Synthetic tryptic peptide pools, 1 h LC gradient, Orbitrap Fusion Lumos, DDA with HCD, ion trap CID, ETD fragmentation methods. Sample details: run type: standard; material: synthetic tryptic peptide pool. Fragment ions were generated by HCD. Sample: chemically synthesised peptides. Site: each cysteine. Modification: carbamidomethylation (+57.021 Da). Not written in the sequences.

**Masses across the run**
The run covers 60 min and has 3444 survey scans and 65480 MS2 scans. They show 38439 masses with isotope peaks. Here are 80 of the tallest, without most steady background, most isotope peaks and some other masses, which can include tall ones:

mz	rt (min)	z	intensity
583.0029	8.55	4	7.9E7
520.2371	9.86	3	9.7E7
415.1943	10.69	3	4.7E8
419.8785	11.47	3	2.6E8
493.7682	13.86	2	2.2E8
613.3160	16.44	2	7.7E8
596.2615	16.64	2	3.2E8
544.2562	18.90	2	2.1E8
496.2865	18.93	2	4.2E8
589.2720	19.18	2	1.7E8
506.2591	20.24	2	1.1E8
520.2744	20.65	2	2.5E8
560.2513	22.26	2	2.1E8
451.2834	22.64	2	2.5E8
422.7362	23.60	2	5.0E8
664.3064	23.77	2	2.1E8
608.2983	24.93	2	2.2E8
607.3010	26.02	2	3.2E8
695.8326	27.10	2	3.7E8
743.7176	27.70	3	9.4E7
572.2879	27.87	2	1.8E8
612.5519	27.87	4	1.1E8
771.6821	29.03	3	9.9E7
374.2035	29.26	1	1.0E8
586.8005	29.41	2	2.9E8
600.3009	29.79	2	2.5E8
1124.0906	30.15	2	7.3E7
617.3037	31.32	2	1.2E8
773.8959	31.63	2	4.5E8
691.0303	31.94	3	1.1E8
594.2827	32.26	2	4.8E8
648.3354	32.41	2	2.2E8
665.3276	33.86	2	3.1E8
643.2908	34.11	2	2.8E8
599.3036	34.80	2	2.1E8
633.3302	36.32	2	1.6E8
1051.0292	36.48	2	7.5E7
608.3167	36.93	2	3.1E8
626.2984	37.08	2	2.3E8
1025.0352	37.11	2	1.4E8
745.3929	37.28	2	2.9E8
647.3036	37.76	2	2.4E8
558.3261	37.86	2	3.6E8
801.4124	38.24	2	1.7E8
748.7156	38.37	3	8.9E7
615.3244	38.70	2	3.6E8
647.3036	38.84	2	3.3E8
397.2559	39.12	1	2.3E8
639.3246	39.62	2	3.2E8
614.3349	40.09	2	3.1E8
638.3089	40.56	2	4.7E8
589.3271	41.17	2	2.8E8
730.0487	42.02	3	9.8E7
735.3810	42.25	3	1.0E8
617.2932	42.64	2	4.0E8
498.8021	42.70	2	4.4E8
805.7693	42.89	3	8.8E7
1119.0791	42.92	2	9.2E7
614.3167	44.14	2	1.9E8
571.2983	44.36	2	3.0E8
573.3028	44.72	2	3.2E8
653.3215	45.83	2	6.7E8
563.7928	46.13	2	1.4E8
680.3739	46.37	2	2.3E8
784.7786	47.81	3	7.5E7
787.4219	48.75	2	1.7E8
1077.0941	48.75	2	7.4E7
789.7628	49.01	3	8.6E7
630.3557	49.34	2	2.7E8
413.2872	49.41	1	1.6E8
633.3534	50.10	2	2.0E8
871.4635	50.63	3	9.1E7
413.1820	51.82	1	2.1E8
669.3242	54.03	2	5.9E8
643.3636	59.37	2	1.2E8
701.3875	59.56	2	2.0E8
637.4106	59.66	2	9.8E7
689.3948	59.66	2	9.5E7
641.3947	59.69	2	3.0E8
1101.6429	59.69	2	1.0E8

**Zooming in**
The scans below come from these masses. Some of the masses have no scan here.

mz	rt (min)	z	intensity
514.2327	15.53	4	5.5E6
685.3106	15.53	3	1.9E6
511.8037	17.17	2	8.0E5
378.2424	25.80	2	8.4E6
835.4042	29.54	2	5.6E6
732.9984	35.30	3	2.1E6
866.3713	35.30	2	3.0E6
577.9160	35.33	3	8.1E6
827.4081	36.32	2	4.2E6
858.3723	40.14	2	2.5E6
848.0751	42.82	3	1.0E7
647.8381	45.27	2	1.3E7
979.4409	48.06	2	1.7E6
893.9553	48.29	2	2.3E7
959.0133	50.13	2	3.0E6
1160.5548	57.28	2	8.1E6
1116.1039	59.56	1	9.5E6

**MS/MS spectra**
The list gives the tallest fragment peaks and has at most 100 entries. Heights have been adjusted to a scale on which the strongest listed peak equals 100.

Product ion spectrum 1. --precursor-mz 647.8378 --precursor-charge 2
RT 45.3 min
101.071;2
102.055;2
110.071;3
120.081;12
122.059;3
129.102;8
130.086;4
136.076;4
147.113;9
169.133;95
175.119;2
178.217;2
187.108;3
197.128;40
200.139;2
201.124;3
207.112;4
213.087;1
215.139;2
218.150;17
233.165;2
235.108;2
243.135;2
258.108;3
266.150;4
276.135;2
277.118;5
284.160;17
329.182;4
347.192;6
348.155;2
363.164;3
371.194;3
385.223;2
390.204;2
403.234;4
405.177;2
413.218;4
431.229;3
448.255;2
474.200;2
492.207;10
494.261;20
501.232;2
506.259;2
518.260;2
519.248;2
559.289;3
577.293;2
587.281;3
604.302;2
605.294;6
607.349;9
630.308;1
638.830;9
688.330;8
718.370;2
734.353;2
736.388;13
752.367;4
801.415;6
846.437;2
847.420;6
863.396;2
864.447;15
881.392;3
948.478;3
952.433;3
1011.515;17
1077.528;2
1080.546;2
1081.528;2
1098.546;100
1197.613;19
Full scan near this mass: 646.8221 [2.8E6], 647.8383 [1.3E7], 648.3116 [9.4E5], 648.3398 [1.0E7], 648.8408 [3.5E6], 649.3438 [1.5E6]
Possible sequences:
* PVSFQEIFEAK | 0.99
Annotated peaks:
101.07: Q immonium
102.06: E immonium
120.08: F immonium
129.10: y1-H2O
130.09: y1-NH3
147.11: y1
169.13: a2
187.11: VS internal
197.13: b2
200.14: y2-H2O
201.12: y2-NH3
207.11: SF-CO internal
215.14: EI-CO internal
218.15: y2
235.11: SF internal
243.14: EI internal
258.11: QE internal
266.15: b3-H2O
276.14: FQ internal
277.12: FE internal
284.16: b3
329.18: y3-H2O
347.19: y3
348.16: FEA internal
363.16: SFQ internal
371.19: QEI internal
390.20: EIF internal
403.23: a4
405.18: FQE internal
413.22: b4-H2O
431.23: b4
492.21: SFQE internal
494.26: y4
506.26: y8^2
518.26: FQEI internal
519.25: EIFE internal
559.29: b5
607.35: y5
638.83: precursor-H2O^2
688.33: b6
718.37: y6-H2O
736.39: y6
801.42: b7
846.44: y7-H2O
847.42: y7-NH3
864.45: y7
948.48: b8
1011.52: y8
1077.53: b9
1080.55: y9-H2O
1081.53: y9-NH3
1098.55: y9
1197.61: y10

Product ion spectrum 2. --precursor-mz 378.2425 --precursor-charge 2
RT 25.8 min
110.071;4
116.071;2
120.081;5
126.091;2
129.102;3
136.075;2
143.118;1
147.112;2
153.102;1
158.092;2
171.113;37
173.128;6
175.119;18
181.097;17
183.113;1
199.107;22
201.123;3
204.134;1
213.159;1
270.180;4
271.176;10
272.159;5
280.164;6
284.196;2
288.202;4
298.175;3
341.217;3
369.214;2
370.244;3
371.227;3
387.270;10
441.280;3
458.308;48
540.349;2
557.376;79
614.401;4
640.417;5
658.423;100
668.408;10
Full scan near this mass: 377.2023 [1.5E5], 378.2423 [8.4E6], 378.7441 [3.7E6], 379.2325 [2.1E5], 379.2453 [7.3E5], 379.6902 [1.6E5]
Possible sequences:
* PTVAVLR | 0.99
Annotated peaks:
158.09: y1-NH3
171.11: a2
173.13: TV-CO internal
175.12: y1
181.10: b2-H2O
183.11: TV-H2O internal
199.11: b2
201.12: TV internal
213.16: VL internal
270.18: a3
271.18: y2-NH3
272.16: TVA internal
280.16: b3-H2O
284.20: AVL internal
288.20: y2
298.18: b3
341.22: a4
369.21: b4
370.24: y3-NH3
371.23: TVAV internal
387.27: y3
441.28: y4-NH3
458.31: y4
540.35: y5-NH3
557.38: y5
640.42: y6-H2O
658.42: y6

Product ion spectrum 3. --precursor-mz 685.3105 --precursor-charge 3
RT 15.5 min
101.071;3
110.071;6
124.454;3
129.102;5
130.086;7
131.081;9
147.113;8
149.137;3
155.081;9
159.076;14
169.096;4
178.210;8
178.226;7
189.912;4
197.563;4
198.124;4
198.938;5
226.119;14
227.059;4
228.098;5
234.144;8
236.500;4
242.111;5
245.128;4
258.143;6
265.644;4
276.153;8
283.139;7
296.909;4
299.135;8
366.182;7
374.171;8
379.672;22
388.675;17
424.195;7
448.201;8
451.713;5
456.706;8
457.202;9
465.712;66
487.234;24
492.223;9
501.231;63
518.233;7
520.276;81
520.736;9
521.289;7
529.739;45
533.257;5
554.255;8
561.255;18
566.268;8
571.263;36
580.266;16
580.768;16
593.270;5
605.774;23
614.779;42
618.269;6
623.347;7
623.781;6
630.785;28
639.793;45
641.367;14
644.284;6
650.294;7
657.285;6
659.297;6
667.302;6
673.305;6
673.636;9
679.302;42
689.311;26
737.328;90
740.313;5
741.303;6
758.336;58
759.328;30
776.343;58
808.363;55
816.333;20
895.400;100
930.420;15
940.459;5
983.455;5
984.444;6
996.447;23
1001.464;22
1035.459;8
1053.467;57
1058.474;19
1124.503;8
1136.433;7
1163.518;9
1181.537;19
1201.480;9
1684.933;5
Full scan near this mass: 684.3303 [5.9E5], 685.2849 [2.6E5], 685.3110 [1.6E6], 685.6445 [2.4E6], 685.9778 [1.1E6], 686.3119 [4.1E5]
Possible sequences:
* ASQHHGASPGAGTSAGCPFEK | 0.99
Annotated peaks:
101.07: Q immonium
110.07: H immonium
129.10: y1-H2O
130.09: y1-NH3
131.08: a2
147.11: y1
155.08: PG internal
159.08: b2
226.12: PGA internal
242.11: SPG internal
245.13: PF internal
258.14: y2-H2O
276.15: y2
283.14: PGAG internal
374.17: PFE internal
379.67: b8-H2O^2
388.68: b8^2
424.20: b4
448.20: y8^2
456.71: b10-H2O^2
457.20: b10-NH3^2
465.71: b10^2
492.22: b11-H2O^2
501.23: b11^2
518.23: y10-H2O^2
520.28: y4
520.74: b12-H2O^2
529.74: b12^2
533.26: a5
561.26: b5
571.26: b13-H2O^2
580.27: b13^2
580.77: b13^2+i
614.78: b14-H2O^2
618.27: b6
623.78: b14^2
630.79: y13-H2O^2
639.79: y13^2
650.29: b15-H2O^2
659.30: b15^2
679.30: precursor-H2O^3
689.31: b7
737.33: y6
758.34: b8-H2O
759.33: b8-H2O+i
776.34: b8
808.36: y7
895.40: y8
930.42: b10
996.45: y9
1001.46: b11
1035.46: y10-H2O
1053.47: y10
1058.47: b12
1124.50: y11
1163.52: y12-H2O
1181.54: y12

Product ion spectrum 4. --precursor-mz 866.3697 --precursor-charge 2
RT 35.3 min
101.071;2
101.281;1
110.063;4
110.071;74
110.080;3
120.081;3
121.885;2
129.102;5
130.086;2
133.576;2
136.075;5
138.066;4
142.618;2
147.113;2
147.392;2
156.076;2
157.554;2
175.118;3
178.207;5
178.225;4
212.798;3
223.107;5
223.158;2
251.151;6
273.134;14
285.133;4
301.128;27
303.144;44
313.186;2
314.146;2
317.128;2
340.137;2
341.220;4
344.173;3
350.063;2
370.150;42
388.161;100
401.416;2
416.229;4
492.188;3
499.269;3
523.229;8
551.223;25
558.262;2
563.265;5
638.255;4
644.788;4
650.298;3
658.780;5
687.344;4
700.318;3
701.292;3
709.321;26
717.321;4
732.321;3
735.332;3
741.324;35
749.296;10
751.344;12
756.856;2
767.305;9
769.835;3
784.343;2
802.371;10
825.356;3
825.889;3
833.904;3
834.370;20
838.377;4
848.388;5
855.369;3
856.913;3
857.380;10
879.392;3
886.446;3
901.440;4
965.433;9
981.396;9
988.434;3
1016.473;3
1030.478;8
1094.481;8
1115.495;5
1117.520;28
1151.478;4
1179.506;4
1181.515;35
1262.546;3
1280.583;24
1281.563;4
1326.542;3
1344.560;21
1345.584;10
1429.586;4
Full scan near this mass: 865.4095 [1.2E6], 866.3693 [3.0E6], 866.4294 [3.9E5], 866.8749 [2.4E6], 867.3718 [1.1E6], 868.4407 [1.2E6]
Possible sequences:
* SYHYSEVDTSM[Oxidation]LHF | 0.99
Annotated peaks:
110.07: H immonium
120.08: F immonium
136.08: Y immonium
223.11: a2
223.16: LH-CO internal
251.15: LH internal
273.13: YH-CO internal
285.13: y2-H2O
301.13: YH internal
303.14: y2
370.15: b3-H2O
388.16: b3
416.23: y3
499.27: y4-CH4SO
523.23: a4
551.22: b4
563.27: y4
638.26: b5
650.30: y5
687.34: y6-CH4SO
709.32: y12-CH4SO^2
732.32: y12-H2O^2
741.32: y12^2
749.30: b6-H2O
751.34: y6
767.31: b6
802.37: y7-CH4SO
834.37: precursor-CH4SO^2
901.44: y8-CH4SO
965.43: y8
981.40: b8
1030.48: y9-CH4SO
1094.48: y9
1117.52: y10-CH4SO
1151.48: b10-H2O
1181.52: y10
1280.58: y11-CH4SO
1344.56: y11
1345.58: y11+i
1429.59: b12

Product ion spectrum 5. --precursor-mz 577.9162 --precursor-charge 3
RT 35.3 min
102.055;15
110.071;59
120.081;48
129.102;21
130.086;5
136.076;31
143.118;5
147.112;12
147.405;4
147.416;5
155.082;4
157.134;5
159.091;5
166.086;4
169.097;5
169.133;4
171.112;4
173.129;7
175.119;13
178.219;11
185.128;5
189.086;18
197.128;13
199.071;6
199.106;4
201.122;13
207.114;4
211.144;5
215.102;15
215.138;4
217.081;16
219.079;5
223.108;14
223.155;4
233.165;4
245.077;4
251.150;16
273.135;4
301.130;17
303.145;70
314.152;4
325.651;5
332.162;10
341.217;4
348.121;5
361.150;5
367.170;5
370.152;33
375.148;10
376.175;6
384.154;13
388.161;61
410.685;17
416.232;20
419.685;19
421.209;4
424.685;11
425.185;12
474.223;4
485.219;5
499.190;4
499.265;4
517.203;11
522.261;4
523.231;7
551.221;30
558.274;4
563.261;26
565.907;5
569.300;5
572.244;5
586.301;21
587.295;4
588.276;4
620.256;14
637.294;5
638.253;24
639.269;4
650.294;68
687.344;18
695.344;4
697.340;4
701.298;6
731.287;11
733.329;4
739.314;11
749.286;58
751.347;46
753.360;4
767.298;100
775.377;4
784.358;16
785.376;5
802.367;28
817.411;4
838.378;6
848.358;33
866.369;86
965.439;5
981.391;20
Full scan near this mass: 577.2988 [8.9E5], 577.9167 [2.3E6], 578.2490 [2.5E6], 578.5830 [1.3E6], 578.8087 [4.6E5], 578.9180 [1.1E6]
The same neutral mass as scan 4, in a different charge state and at about the same time. The peaks in common include that scan's b6, b8, y2, y3, y4, y5, y6 and y8.
Possible sequences:
* SYHYSEVDTSM[Oxidation]LHF | 0.99
Annotated peaks:
102.06: E immonium
110.07: H immonium
120.08: F immonium
136.08: Y immonium
166.09: y1
189.09: TS internal
199.07: SE-H2O internal
215.10: VD internal
217.08: SE internal
223.11: a2
223.16: LH-CO internal
251.15: LH internal
273.14: YH-CO internal
301.13: YH internal
303.15: y2
325.65: y5^2
367.17: y6-H2O^2
370.15: b3-H2O
375.15: b6-H2O^2
376.18: y6^2
384.15: b6^2
388.16: b3
416.23: y3
424.69: b7-H2O^2
425.19: b7-H2O^2+i
474.22: y8-H2O^2
485.22: SM[Oxidation]LH internal
499.27: y4-CH4SO
517.20: HYSE internal
523.23: a4
551.22: b4
563.26: y4
572.24: precursor-NH3^3
586.30: y5-CH4SO
587.30: y5-CH4SO+i
638.25: b5
650.29: y5
687.34: y6-CH4SO
733.33: y6-H2O
739.31: a6
749.29: b6-H2O
751.35: y6
767.30: b6
802.37: y7-CH4SO
838.38: a7
848.36: b7-H2O
866.37: b7
965.44: y8
981.39: b8

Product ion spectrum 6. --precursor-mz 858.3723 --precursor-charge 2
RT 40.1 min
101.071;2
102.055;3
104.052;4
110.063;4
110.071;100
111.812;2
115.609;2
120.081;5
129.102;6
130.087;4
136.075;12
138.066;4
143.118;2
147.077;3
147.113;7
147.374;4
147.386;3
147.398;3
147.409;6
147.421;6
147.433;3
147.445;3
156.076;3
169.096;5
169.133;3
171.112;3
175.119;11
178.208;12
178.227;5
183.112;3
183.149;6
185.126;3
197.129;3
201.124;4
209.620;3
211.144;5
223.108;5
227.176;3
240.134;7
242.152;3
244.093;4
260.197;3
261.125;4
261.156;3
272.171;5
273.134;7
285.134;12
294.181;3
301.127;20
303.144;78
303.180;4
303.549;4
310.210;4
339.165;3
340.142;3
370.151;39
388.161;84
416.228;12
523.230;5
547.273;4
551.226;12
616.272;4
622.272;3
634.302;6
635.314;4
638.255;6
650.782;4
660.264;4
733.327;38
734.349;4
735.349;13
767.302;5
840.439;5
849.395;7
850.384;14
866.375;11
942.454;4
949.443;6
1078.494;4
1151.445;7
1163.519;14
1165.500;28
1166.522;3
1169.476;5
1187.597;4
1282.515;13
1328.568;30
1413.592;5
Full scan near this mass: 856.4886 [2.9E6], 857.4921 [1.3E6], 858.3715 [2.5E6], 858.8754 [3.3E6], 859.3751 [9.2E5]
Compared with scan 4, the neutral mass is about 15.99 Da lighter. Shared peaks include scan 4's b3, b4, b5, b6, y2 and y3. Shifted by that mass: that scan's b12 to 1413.59, y4 to 547.27, y5 to 634.30, y6 to 735.35, y8 to 949.44.
Possible sequences:
* SYHYSEVDTSMLHF | 0.99
Annotated peaks:
102.06: E immonium
104.05: M immonium
110.07: H immonium
120.08: F immonium
136.08: Y immonium
223.11: a2
273.13: YH-CO internal
285.13: y2-H2O
301.13: YH internal
303.14: y2
370.15: b3-H2O
388.16: b3
416.23: y3
523.23: a4
547.27: y4
551.23: b4
634.30: y5
635.31: y5+i
638.26: b5
733.33: y12^2
735.35: y6
767.30: b6
850.38: y7
866.38: b7
949.44: y8
1078.49: y9
1151.45: b10-H2O
1165.50: y10
1166.52: y10+i
1169.48: b10
1282.52: b11-H2O
1328.57: y11
1413.59: b12

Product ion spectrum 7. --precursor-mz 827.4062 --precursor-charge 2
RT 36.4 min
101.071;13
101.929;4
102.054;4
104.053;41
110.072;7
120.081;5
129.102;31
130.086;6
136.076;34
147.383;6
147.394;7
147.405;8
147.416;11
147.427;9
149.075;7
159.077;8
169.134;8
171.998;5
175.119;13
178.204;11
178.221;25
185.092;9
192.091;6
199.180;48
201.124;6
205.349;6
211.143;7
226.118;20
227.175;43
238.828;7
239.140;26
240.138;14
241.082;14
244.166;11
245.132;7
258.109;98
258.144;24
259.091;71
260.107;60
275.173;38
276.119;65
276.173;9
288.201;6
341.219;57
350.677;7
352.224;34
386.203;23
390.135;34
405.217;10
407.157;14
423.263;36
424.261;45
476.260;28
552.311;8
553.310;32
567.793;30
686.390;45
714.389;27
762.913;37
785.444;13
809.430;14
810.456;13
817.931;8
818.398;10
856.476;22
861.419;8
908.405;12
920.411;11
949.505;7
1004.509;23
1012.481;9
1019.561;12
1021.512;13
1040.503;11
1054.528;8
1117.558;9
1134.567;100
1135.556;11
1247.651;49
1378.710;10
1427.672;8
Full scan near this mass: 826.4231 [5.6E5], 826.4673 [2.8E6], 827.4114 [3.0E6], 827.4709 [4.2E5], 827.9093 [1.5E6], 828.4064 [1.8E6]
Possible sequences:
* ILEEKTAAYDIMQE | 0.99
Annotated peaks:
101.07: Q immonium
102.05: E immonium
104.05: M immonium
136.08: Y immonium
199.18: a2
227.18: b2
240.14: EK-H2O internal
245.13: IM internal
258.11: y2-H2O
258.14: EK internal
259.09: y2-NH3
260.11: MQ internal
276.12: y2
390.14: y3-NH3
407.16: y3
567.79: b10^2
714.39: b6
785.44: b7
818.40: precursor-H2O^2
856.48: b8
1019.56: b9
1117.56: b10-NH3
1134.57: b10
1135.56: b10+i
1247.65: b11
1378.71: b12
1427.67: y12

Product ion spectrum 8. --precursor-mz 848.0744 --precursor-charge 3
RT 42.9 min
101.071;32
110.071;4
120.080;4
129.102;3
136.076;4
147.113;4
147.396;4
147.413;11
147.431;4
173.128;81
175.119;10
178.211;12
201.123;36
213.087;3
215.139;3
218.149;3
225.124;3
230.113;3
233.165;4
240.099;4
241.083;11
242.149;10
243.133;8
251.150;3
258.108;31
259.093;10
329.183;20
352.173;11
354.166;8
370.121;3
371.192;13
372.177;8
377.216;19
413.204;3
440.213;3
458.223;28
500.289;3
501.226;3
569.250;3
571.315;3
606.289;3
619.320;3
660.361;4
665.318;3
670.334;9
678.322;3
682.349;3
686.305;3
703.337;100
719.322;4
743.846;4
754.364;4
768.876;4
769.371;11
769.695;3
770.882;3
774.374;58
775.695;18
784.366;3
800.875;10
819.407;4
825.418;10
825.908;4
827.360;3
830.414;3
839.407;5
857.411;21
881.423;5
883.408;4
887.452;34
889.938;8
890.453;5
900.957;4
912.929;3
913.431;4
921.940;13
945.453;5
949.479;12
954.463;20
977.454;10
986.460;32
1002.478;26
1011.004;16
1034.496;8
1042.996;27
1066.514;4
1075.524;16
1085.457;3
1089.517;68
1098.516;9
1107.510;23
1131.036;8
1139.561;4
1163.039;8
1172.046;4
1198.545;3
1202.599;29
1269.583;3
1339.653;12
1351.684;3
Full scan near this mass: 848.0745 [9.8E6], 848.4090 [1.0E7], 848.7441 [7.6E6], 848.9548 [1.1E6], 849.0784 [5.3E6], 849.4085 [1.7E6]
Possible sequences:
* SLQELEELNM[Oxidation]HLSDIAPNDTTR | 0.99
Annotated peaks:
101.07: Q immonium
110.07: H immonium
173.13: a2
175.12: y1
201.12: b2
215.14: EL-CO internal
225.12: EL-H2O internal
230.11: QE-CO internal
240.10: QE-H2O internal
241.08: EE-H2O internal
242.15: LQ internal
243.13: EL internal
251.15: HL internal
258.11: QE internal
259.09: EE internal
329.18: b3
352.17: y6^2
354.17: ELE-H2O internal
371.19: LQE internal
372.18: ELE internal
377.22: y3
440.21: b4-H2O
458.22: b4
501.23: ELEE internal
571.32: b5
606.29: y5
670.33: y12^2
682.35: b6-H2O
686.31: y6-NH3
703.34: y6
743.85: y13^2
768.88: y14-CH4SO^2
770.88: b13^2
774.37: y7
800.88: y14^2
825.42: y15-CH4SO^2
825.91: y15-CH4SO^2+i
857.41: y15^2
887.45: y8
889.94: y16-CH4SO^2
890.45: y16-CH4SO^2+i
912.93: y16-H2O^2
913.43: y16-NH3^2
921.94: y16^2
954.46: y17-CH4SO^2
977.45: y17-H2O^2
986.46: y17^2
1002.48: y9
1011.00: y18-CH4SO^2
1034.50: y18-NH3^2
1043.00: y18^2
1075.52: y19-CH4SO^2
1089.52: y10
1098.52: y19-H2O^2
1107.51: y19^2
1139.56: b10-CH4SO
1163.04: y20-NH3^2
1202.60: y11
1339.65: y12

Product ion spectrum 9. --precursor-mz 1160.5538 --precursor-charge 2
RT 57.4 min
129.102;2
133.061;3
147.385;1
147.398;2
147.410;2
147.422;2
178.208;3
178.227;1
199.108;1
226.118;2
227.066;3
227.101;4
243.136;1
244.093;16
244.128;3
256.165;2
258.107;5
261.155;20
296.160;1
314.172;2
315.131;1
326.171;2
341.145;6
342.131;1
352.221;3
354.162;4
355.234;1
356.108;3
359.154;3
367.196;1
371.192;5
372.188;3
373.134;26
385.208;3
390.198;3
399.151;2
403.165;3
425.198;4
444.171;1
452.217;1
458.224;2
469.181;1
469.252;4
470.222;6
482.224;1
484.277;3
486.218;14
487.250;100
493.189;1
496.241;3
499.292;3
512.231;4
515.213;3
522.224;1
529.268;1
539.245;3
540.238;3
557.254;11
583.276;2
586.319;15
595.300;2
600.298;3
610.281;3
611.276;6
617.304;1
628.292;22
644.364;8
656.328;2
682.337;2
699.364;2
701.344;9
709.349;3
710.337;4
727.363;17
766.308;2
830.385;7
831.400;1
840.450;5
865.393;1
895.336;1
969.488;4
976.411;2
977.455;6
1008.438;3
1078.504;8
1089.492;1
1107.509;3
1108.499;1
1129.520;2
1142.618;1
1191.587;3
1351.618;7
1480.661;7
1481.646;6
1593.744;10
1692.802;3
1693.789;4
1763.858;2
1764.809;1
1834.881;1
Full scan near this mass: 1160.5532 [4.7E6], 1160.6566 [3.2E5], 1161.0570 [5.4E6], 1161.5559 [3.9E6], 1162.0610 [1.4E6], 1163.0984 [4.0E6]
Possible sequences:
* DQELAAVLECLTFEDVPENK | 0.99
Annotated peaks:
129.10: y1-H2O
199.11: PE-CO internal
227.07: b2-NH3
227.10: PE internal
243.14: EL internal
244.09: b2
244.13: y2-NH3
256.17: LAA internal
258.11: QE internal
261.16: y2
296.16: ELA-H2O internal
314.17: ELA internal
326.17: VPE internal
341.15: PEN internal
355.23: LAAV internal
356.11: b3-NH3
371.19: QEL internal
372.19: y3-H2O
373.13: b3
385.21: ELAA internal
390.20: y3
403.17: LEC internal
458.22: a4
470.22: y4-NH3
486.22: b4
487.25: y4
493.19: TFED internal
529.27: a5
539.25: b5-H2O
557.25: b5
586.32: y5
600.30: a6
610.28: b6-H2O
628.29: b6
699.36: a7
701.34: y6
709.35: b7-H2O
710.34: b7-NH3
727.36: b7
830.39: y7
831.40: y7+i
840.45: b8
969.49: b9
977.46: y8
1078.50: y9
1129.52: b10
1191.59: y10
1351.62: y11
1480.66: y12
1481.65: y12+i
1593.74: y13
1692.80: y14
1693.79: y14+i
1763.86: y15
1834.88: y16

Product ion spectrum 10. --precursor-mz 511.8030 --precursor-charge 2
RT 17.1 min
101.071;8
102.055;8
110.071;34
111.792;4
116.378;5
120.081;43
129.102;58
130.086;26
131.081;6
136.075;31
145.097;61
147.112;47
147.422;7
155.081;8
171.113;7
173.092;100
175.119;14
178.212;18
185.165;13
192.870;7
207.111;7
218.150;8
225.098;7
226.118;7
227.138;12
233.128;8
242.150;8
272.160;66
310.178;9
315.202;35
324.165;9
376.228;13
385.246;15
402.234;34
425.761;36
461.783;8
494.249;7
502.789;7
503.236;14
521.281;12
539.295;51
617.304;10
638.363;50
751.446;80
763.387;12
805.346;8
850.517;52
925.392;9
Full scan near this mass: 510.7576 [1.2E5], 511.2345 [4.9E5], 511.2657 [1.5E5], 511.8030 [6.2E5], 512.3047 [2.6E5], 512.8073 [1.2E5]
Possible sequences:
* TAVLVHSPAK | 0.99
Annotated peaks:
110.07: H immonium
129.10: y1-H2O
130.09: y1-NH3
145.10: a2
147.11: y1
155.08: b2-H2O
171.11: AV internal
173.09: b2
218.15: y2
225.10: HS internal
272.16: b3
315.20: y3
324.17: VHS internal
376.23: y7^2
385.25: b4
402.23: y4
425.76: y8^2
521.28: y5-H2O
539.30: y5
638.36: y6
751.45: y7
850.52: y8

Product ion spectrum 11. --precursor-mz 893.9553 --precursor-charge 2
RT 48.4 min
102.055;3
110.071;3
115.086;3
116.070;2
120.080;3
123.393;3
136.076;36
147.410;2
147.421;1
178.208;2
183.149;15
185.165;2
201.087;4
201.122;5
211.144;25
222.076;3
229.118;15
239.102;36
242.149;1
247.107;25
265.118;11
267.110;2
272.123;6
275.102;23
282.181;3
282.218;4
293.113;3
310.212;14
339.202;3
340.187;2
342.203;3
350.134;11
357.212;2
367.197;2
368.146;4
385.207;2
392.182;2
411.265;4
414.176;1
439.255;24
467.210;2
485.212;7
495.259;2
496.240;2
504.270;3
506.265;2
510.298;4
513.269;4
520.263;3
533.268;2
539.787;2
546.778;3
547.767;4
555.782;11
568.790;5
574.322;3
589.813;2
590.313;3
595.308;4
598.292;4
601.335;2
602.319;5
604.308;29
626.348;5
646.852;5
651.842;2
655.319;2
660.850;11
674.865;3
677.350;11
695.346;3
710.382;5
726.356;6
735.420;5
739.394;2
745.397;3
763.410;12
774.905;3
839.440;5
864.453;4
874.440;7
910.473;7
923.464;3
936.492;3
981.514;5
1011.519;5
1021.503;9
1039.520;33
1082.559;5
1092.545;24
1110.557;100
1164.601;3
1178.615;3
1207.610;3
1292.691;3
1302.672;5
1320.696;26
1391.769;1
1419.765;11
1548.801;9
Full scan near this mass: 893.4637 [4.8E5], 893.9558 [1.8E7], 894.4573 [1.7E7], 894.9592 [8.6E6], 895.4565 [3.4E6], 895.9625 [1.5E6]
Possible sequences:
* EAAIQLHEFAPLVEYG | 0.99
Annotated peaks:
102.06: a1
110.07: H immonium
120.08: F immonium
136.08: Y immonium
183.15: PL-CO internal
201.09: b2
201.12: VE-CO internal
211.14: PL internal
229.12: VE internal
239.10: y2
242.15: IQ internal
265.12: EY-CO internal
267.11: HE internal
272.12: b3
275.10: EY-H2O internal
282.18: APL internal
293.11: EY internal
310.21: PLV internal
342.20: LVE internal
350.13: y3-H2O
357.21: a4
367.20: b4-H2O
368.15: y3
385.21: b4
392.18: VEY internal
414.18: HEF internal
439.26: PLVE internal
467.21: y4
485.21: HEFA internal
495.26: b5-H2O
496.24: b5-NH3
513.27: b5
520.26: b9^2
546.78: b10-H2O^2
555.78: b10^2
595.31: b11-H2O^2
602.32: PLVEY internal
604.31: b11^2
626.35: b6
651.84: b12-H2O^2
660.85: b12^2
677.35: y6
710.38: b13^2
735.42: a7
745.40: b7-H2O
763.41: b7
774.91: b14^2
874.44: b8-H2O
1011.52: a9
1021.50: b9-H2O
1039.52: b9
1082.56: a10
1092.55: b10-H2O
1110.56: b10
1207.61: b11
1292.69: a12
1302.67: b12-H2O
1320.70: b12
1391.77: a13
1419.77: b13
1548.80: b14

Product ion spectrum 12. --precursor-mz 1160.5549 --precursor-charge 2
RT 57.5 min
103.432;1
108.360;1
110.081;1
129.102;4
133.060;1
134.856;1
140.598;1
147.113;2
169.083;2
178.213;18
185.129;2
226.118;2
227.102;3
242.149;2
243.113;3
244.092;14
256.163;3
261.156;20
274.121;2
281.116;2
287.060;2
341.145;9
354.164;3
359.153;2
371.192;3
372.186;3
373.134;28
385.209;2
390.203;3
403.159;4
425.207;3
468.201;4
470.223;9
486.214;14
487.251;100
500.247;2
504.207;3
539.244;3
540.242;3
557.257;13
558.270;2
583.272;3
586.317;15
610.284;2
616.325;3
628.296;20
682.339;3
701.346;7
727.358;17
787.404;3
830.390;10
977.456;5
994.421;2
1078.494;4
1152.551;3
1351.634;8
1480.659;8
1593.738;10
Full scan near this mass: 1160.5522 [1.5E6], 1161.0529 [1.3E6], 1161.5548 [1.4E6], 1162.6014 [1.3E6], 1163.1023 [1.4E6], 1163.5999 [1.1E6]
Same precursor as scan 9 and at about the same time. Recurring here: that scan's y5, y6, y7, y8, y9, y11, y12 and y13.
Possible sequences:
* DQELAAVLECLTFEDVPENK | 0.99
Annotated peaks:
129.10: y1-H2O
147.11: y1
185.13: LA internal
227.10: PE internal
242.15: AAV internal
244.09: b2
256.16: LAA internal
261.16: y2
274.12: CL internal
341.15: PEN internal
371.19: QEL internal
372.19: y3-H2O
373.13: b3
385.21: ELAA internal
390.20: y3
403.16: LEC internal
468.20: b4-H2O
470.22: y4-NH3
486.21: b4
487.25: y4
504.21: ECLT internal
539.24: b5-H2O
557.26: b5
558.27: b5+i
586.32: y5
610.28: b6-H2O
628.30: b6
701.35: y6
727.36: b7
830.39: y7
977.46: y8
1078.49: y9
1351.63: y11
1480.66: y12
1593.74: y13

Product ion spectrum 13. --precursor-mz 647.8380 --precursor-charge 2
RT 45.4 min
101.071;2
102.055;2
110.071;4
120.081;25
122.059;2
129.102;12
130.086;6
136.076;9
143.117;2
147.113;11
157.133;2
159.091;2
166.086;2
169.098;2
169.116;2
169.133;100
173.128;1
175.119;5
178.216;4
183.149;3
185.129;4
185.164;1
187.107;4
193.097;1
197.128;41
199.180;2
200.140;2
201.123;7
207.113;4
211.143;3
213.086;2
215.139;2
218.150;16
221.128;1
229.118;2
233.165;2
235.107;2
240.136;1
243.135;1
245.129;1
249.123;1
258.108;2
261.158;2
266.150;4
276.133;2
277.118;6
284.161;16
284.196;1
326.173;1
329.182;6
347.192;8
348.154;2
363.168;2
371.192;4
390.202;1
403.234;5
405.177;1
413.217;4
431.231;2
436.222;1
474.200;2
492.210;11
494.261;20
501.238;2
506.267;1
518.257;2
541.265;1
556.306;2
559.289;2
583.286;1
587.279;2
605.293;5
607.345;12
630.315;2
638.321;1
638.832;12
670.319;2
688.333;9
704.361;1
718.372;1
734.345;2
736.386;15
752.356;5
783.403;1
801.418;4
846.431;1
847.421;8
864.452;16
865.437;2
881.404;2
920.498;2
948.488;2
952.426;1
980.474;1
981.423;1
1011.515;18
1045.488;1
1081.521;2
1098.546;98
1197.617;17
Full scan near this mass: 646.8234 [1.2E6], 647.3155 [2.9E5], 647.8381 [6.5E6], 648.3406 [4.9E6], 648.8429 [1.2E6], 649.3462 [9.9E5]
The same precursor as scan 1 and at about the same time. The peaks in common include scan 1's y4, y5, y6, y7, y8, y8^2, y9 and y10.
Possible sequences:
* PVSFQEIFEAK | 0.99
Annotated peaks:
101.07: Q immonium
102.06: E immonium
120.08: F immonium
129.10: y1-H2O
130.09: y1-NH3
147.11: y1
169.10: VS-H2O internal
169.13: a2
187.11: VS internal
197.13: b2
200.14: y2-H2O
201.12: y2-NH3
207.11: SF-CO internal
215.14: EI-CO internal
218.15: y2
233.17: IF-CO internal
235.11: SF internal
243.14: EI internal
249.12: FE-CO internal
258.11: QE internal
261.16: IF internal
266.15: b3-H2O
276.13: FQ internal
277.12: FE internal
284.16: b3
329.18: y3-H2O
347.19: y3
348.15: FEA internal
363.17: SFQ internal
371.19: QEI internal
390.20: EIF internal
403.23: a4
405.18: FQE internal
413.22: b4-H2O
431.23: b4
492.21: SFQE internal
494.26: y4
506.27: y8^2
518.26: FQEI internal
559.29: b5
607.35: y5
638.83: precursor-H2O^2
670.32: b6-H2O
688.33: b6
718.37: y6-H2O
736.39: y6
783.40: b7-H2O
801.42: b7
846.43: y7-H2O
847.42: y7-NH3
864.45: y7
920.50: a8
948.49: b8
1011.52: y8
1081.52: y9-NH3
1098.55: y9
1197.62: y10

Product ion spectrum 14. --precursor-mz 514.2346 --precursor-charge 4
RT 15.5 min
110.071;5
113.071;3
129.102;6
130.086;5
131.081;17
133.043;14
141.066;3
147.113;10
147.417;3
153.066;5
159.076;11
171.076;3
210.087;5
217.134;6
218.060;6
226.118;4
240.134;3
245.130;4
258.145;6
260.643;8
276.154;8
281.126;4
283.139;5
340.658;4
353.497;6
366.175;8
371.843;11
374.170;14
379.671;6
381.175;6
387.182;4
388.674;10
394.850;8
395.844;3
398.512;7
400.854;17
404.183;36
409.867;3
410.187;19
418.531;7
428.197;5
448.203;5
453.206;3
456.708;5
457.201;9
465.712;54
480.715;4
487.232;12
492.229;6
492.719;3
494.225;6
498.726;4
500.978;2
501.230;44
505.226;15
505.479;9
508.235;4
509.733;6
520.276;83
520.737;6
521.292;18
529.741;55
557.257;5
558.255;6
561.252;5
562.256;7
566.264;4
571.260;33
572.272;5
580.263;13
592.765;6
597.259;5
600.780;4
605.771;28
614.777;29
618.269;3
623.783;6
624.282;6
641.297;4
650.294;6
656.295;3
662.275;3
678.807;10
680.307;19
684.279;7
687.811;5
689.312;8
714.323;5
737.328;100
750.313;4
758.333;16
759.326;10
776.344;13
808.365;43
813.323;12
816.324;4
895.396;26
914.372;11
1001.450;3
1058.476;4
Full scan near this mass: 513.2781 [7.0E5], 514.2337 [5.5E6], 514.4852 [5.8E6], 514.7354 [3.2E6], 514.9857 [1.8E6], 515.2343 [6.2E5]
Same neutral mass as scan 3, in a different charge state and at about the same time. The peaks in common include scan 3's b14^2, y1, y2, y4, y6, y7, y8 and y8^2.
Possible sequences:
* ASQHHGASPGAGTSAGCPFEK | 0.99
Annotated peaks:
110.07: H immonium
129.10: y1-H2O
130.09: y1-NH3
131.08: a2
133.04: C(cam) immonium
141.07: b2-H2O
147.11: y1
159.08: b2
217.13: PF-CO internal
218.06: GC internal
226.12: PGA internal
245.13: PF internal
258.15: y2-H2O
260.64: y4^2
276.15: y2
281.13: b5^2
283.14: PGAG internal
340.66: y5^2
353.50: b12^3
374.17: PFE internal
379.67: b8-H2O^2
387.18: b13^3
388.67: b8^2
428.20: b9-H2O^2
448.20: y8^2
456.71: b10-H2O^2
457.20: b10-NH3^2
465.71: b10^2
492.23: b11-H2O^2
492.72: b11-NH3^2
498.73: y9^2
501.23: b11^2
509.73: precursor-H2O^4
520.28: y4
520.74: b12-H2O^2
529.74: b12^2
561.25: b5
571.26: b13-H2O^2
580.26: b13^2
614.78: b14-H2O^2
618.27: b6
623.78: b14^2
624.28: b14^2+i
650.29: b15-H2O^2
678.81: b16-H2O^2
680.31: y5
687.81: b16^2
689.31: b7
737.33: y6
758.33: b8-H2O
759.33: b8-H2O+i
776.34: b8
808.37: y7
895.40: y8
1001.45: b11
1058.48: b12

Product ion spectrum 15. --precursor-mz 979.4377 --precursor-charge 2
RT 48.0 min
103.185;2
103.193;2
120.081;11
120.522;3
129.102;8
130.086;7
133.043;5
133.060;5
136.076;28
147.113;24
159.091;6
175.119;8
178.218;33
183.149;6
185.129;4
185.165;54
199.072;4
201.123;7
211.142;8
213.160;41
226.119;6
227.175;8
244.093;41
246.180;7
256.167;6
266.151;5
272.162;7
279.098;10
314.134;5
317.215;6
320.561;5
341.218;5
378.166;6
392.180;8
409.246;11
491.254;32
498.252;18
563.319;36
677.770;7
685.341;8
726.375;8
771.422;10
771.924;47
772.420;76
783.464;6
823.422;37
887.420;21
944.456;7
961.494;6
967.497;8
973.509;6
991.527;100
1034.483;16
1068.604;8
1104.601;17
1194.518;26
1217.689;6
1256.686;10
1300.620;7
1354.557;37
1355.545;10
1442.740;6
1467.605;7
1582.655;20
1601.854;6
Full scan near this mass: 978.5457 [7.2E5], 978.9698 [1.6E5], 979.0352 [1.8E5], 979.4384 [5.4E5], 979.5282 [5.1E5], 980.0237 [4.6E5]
Possible sequences:
* LVYDICCFDSFEYVK | 0.99
Annotated peaks:
120.08: F immonium
129.10: y1-H2O
130.09: y1-NH3
133.04: C(cam) immonium
136.08: Y immonium
147.11: y1
185.17: a2
213.16: b2
246.18: y2
378.17: VYD internal
392.18: YDI internal
409.25: y3
491.25: b4
677.77: y10^2
685.34: y5
887.42: y7
1034.48: y8
1194.52: y9
1354.56: y10
1355.55: y10+i
1467.61: y11
1582.66: y12

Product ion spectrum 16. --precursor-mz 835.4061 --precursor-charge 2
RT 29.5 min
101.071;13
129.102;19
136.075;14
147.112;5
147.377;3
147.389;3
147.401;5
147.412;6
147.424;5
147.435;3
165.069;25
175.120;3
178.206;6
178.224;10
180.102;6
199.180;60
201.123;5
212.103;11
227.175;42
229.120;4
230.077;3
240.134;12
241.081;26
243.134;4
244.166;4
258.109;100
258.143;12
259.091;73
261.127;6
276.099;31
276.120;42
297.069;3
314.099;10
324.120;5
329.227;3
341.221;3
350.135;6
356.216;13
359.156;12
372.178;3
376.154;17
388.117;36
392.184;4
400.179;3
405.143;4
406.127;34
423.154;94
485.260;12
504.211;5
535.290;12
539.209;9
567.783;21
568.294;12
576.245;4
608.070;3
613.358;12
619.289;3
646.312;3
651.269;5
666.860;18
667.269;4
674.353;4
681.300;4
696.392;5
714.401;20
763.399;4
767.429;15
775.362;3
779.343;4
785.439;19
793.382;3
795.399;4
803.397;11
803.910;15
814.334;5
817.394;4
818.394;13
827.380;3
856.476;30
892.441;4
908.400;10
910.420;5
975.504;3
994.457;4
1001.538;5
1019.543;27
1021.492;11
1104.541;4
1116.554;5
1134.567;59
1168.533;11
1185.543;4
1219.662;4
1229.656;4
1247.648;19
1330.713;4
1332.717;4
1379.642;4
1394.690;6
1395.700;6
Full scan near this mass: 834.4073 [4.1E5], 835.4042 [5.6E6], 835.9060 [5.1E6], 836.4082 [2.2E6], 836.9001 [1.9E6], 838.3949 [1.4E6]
Compared with scan 7, this peptide measures about 16.00 Da heavier. Recurring here: that scan's b6, b7, b8, b9, b10, b10^2, b11 and y2. Shifted by that mass: that scan's b12 to 1394.69, y3 to 423.15.
Possible sequences:
* ILEEKTAAYDIM[Oxidation]QE | 0.99
Annotated peaks:
101.07: Q immonium
136.08: Y immonium
199.18: a2
201.12: DI-CO internal
227.18: b2
229.12: DI internal
240.13: EK-H2O internal
243.13: LE internal
258.11: y2-H2O
258.14: EK internal
259.09: y2-NH3
261.13: IM[Oxidation] internal
276.10: M[Oxidation]Q internal
276.12: y2
350.14: AYD internal
356.22: b3
359.16: y3-CH4SO
372.18: LEE internal
376.15: DIM[Oxidation] internal
392.18: YDI internal
405.14: y3-H2O
406.13: y3-NH3
423.15: y3
485.26: b4
504.21: DIM[Oxidation]Q internal
539.21: YDIM[Oxidation] internal
567.78: b10^2
568.29: b10^2+i
613.36: b5
651.27: y5
696.39: b6-H2O
714.40: b6
767.43: b7-H2O
785.44: b7
803.40: precursor-CH4SO^2
803.91: precursor-CH4SO^2+i
814.33: y6
856.48: b8
1001.54: b9-H2O
1019.54: b9
1116.55: b10-H2O
1134.57: b10
1168.53: y10-NH3
1185.54: y10
1219.66: a11
1229.66: b11-H2O
1247.65: b11
1379.64: y12-CH4SO
1394.69: b12
1395.70: b12+i

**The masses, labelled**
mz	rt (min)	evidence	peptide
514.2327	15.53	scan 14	ASQHHGASPGAGTSAGCPFEK
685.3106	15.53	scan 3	ASQHHGASPGAGTSAGCPFEK
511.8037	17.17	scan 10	TAVLVHSPAK
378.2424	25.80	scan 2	PTVAVLR
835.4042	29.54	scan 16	ILEEKTAAYDIM[Oxidation]QE
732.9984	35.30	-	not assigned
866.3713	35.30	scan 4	SYHYSEVDTSM[Oxidation]LHF
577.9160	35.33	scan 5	SYHYSEVDTSM[Oxidation]LHF
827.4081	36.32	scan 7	ILEEKTAAYDIMQE
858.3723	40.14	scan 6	SYHYSEVDTSMLHF
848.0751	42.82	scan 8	SLQELEELNM[Oxidation]HLSDIAPNDTTR
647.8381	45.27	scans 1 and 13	PVSFQEIFEAK
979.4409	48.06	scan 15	LVYDICCFDSFEYVK
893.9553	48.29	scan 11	EAAIQLHEFAPLVEYG
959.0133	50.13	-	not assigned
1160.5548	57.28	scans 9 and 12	DQELAAVLECLTFEDVPENK
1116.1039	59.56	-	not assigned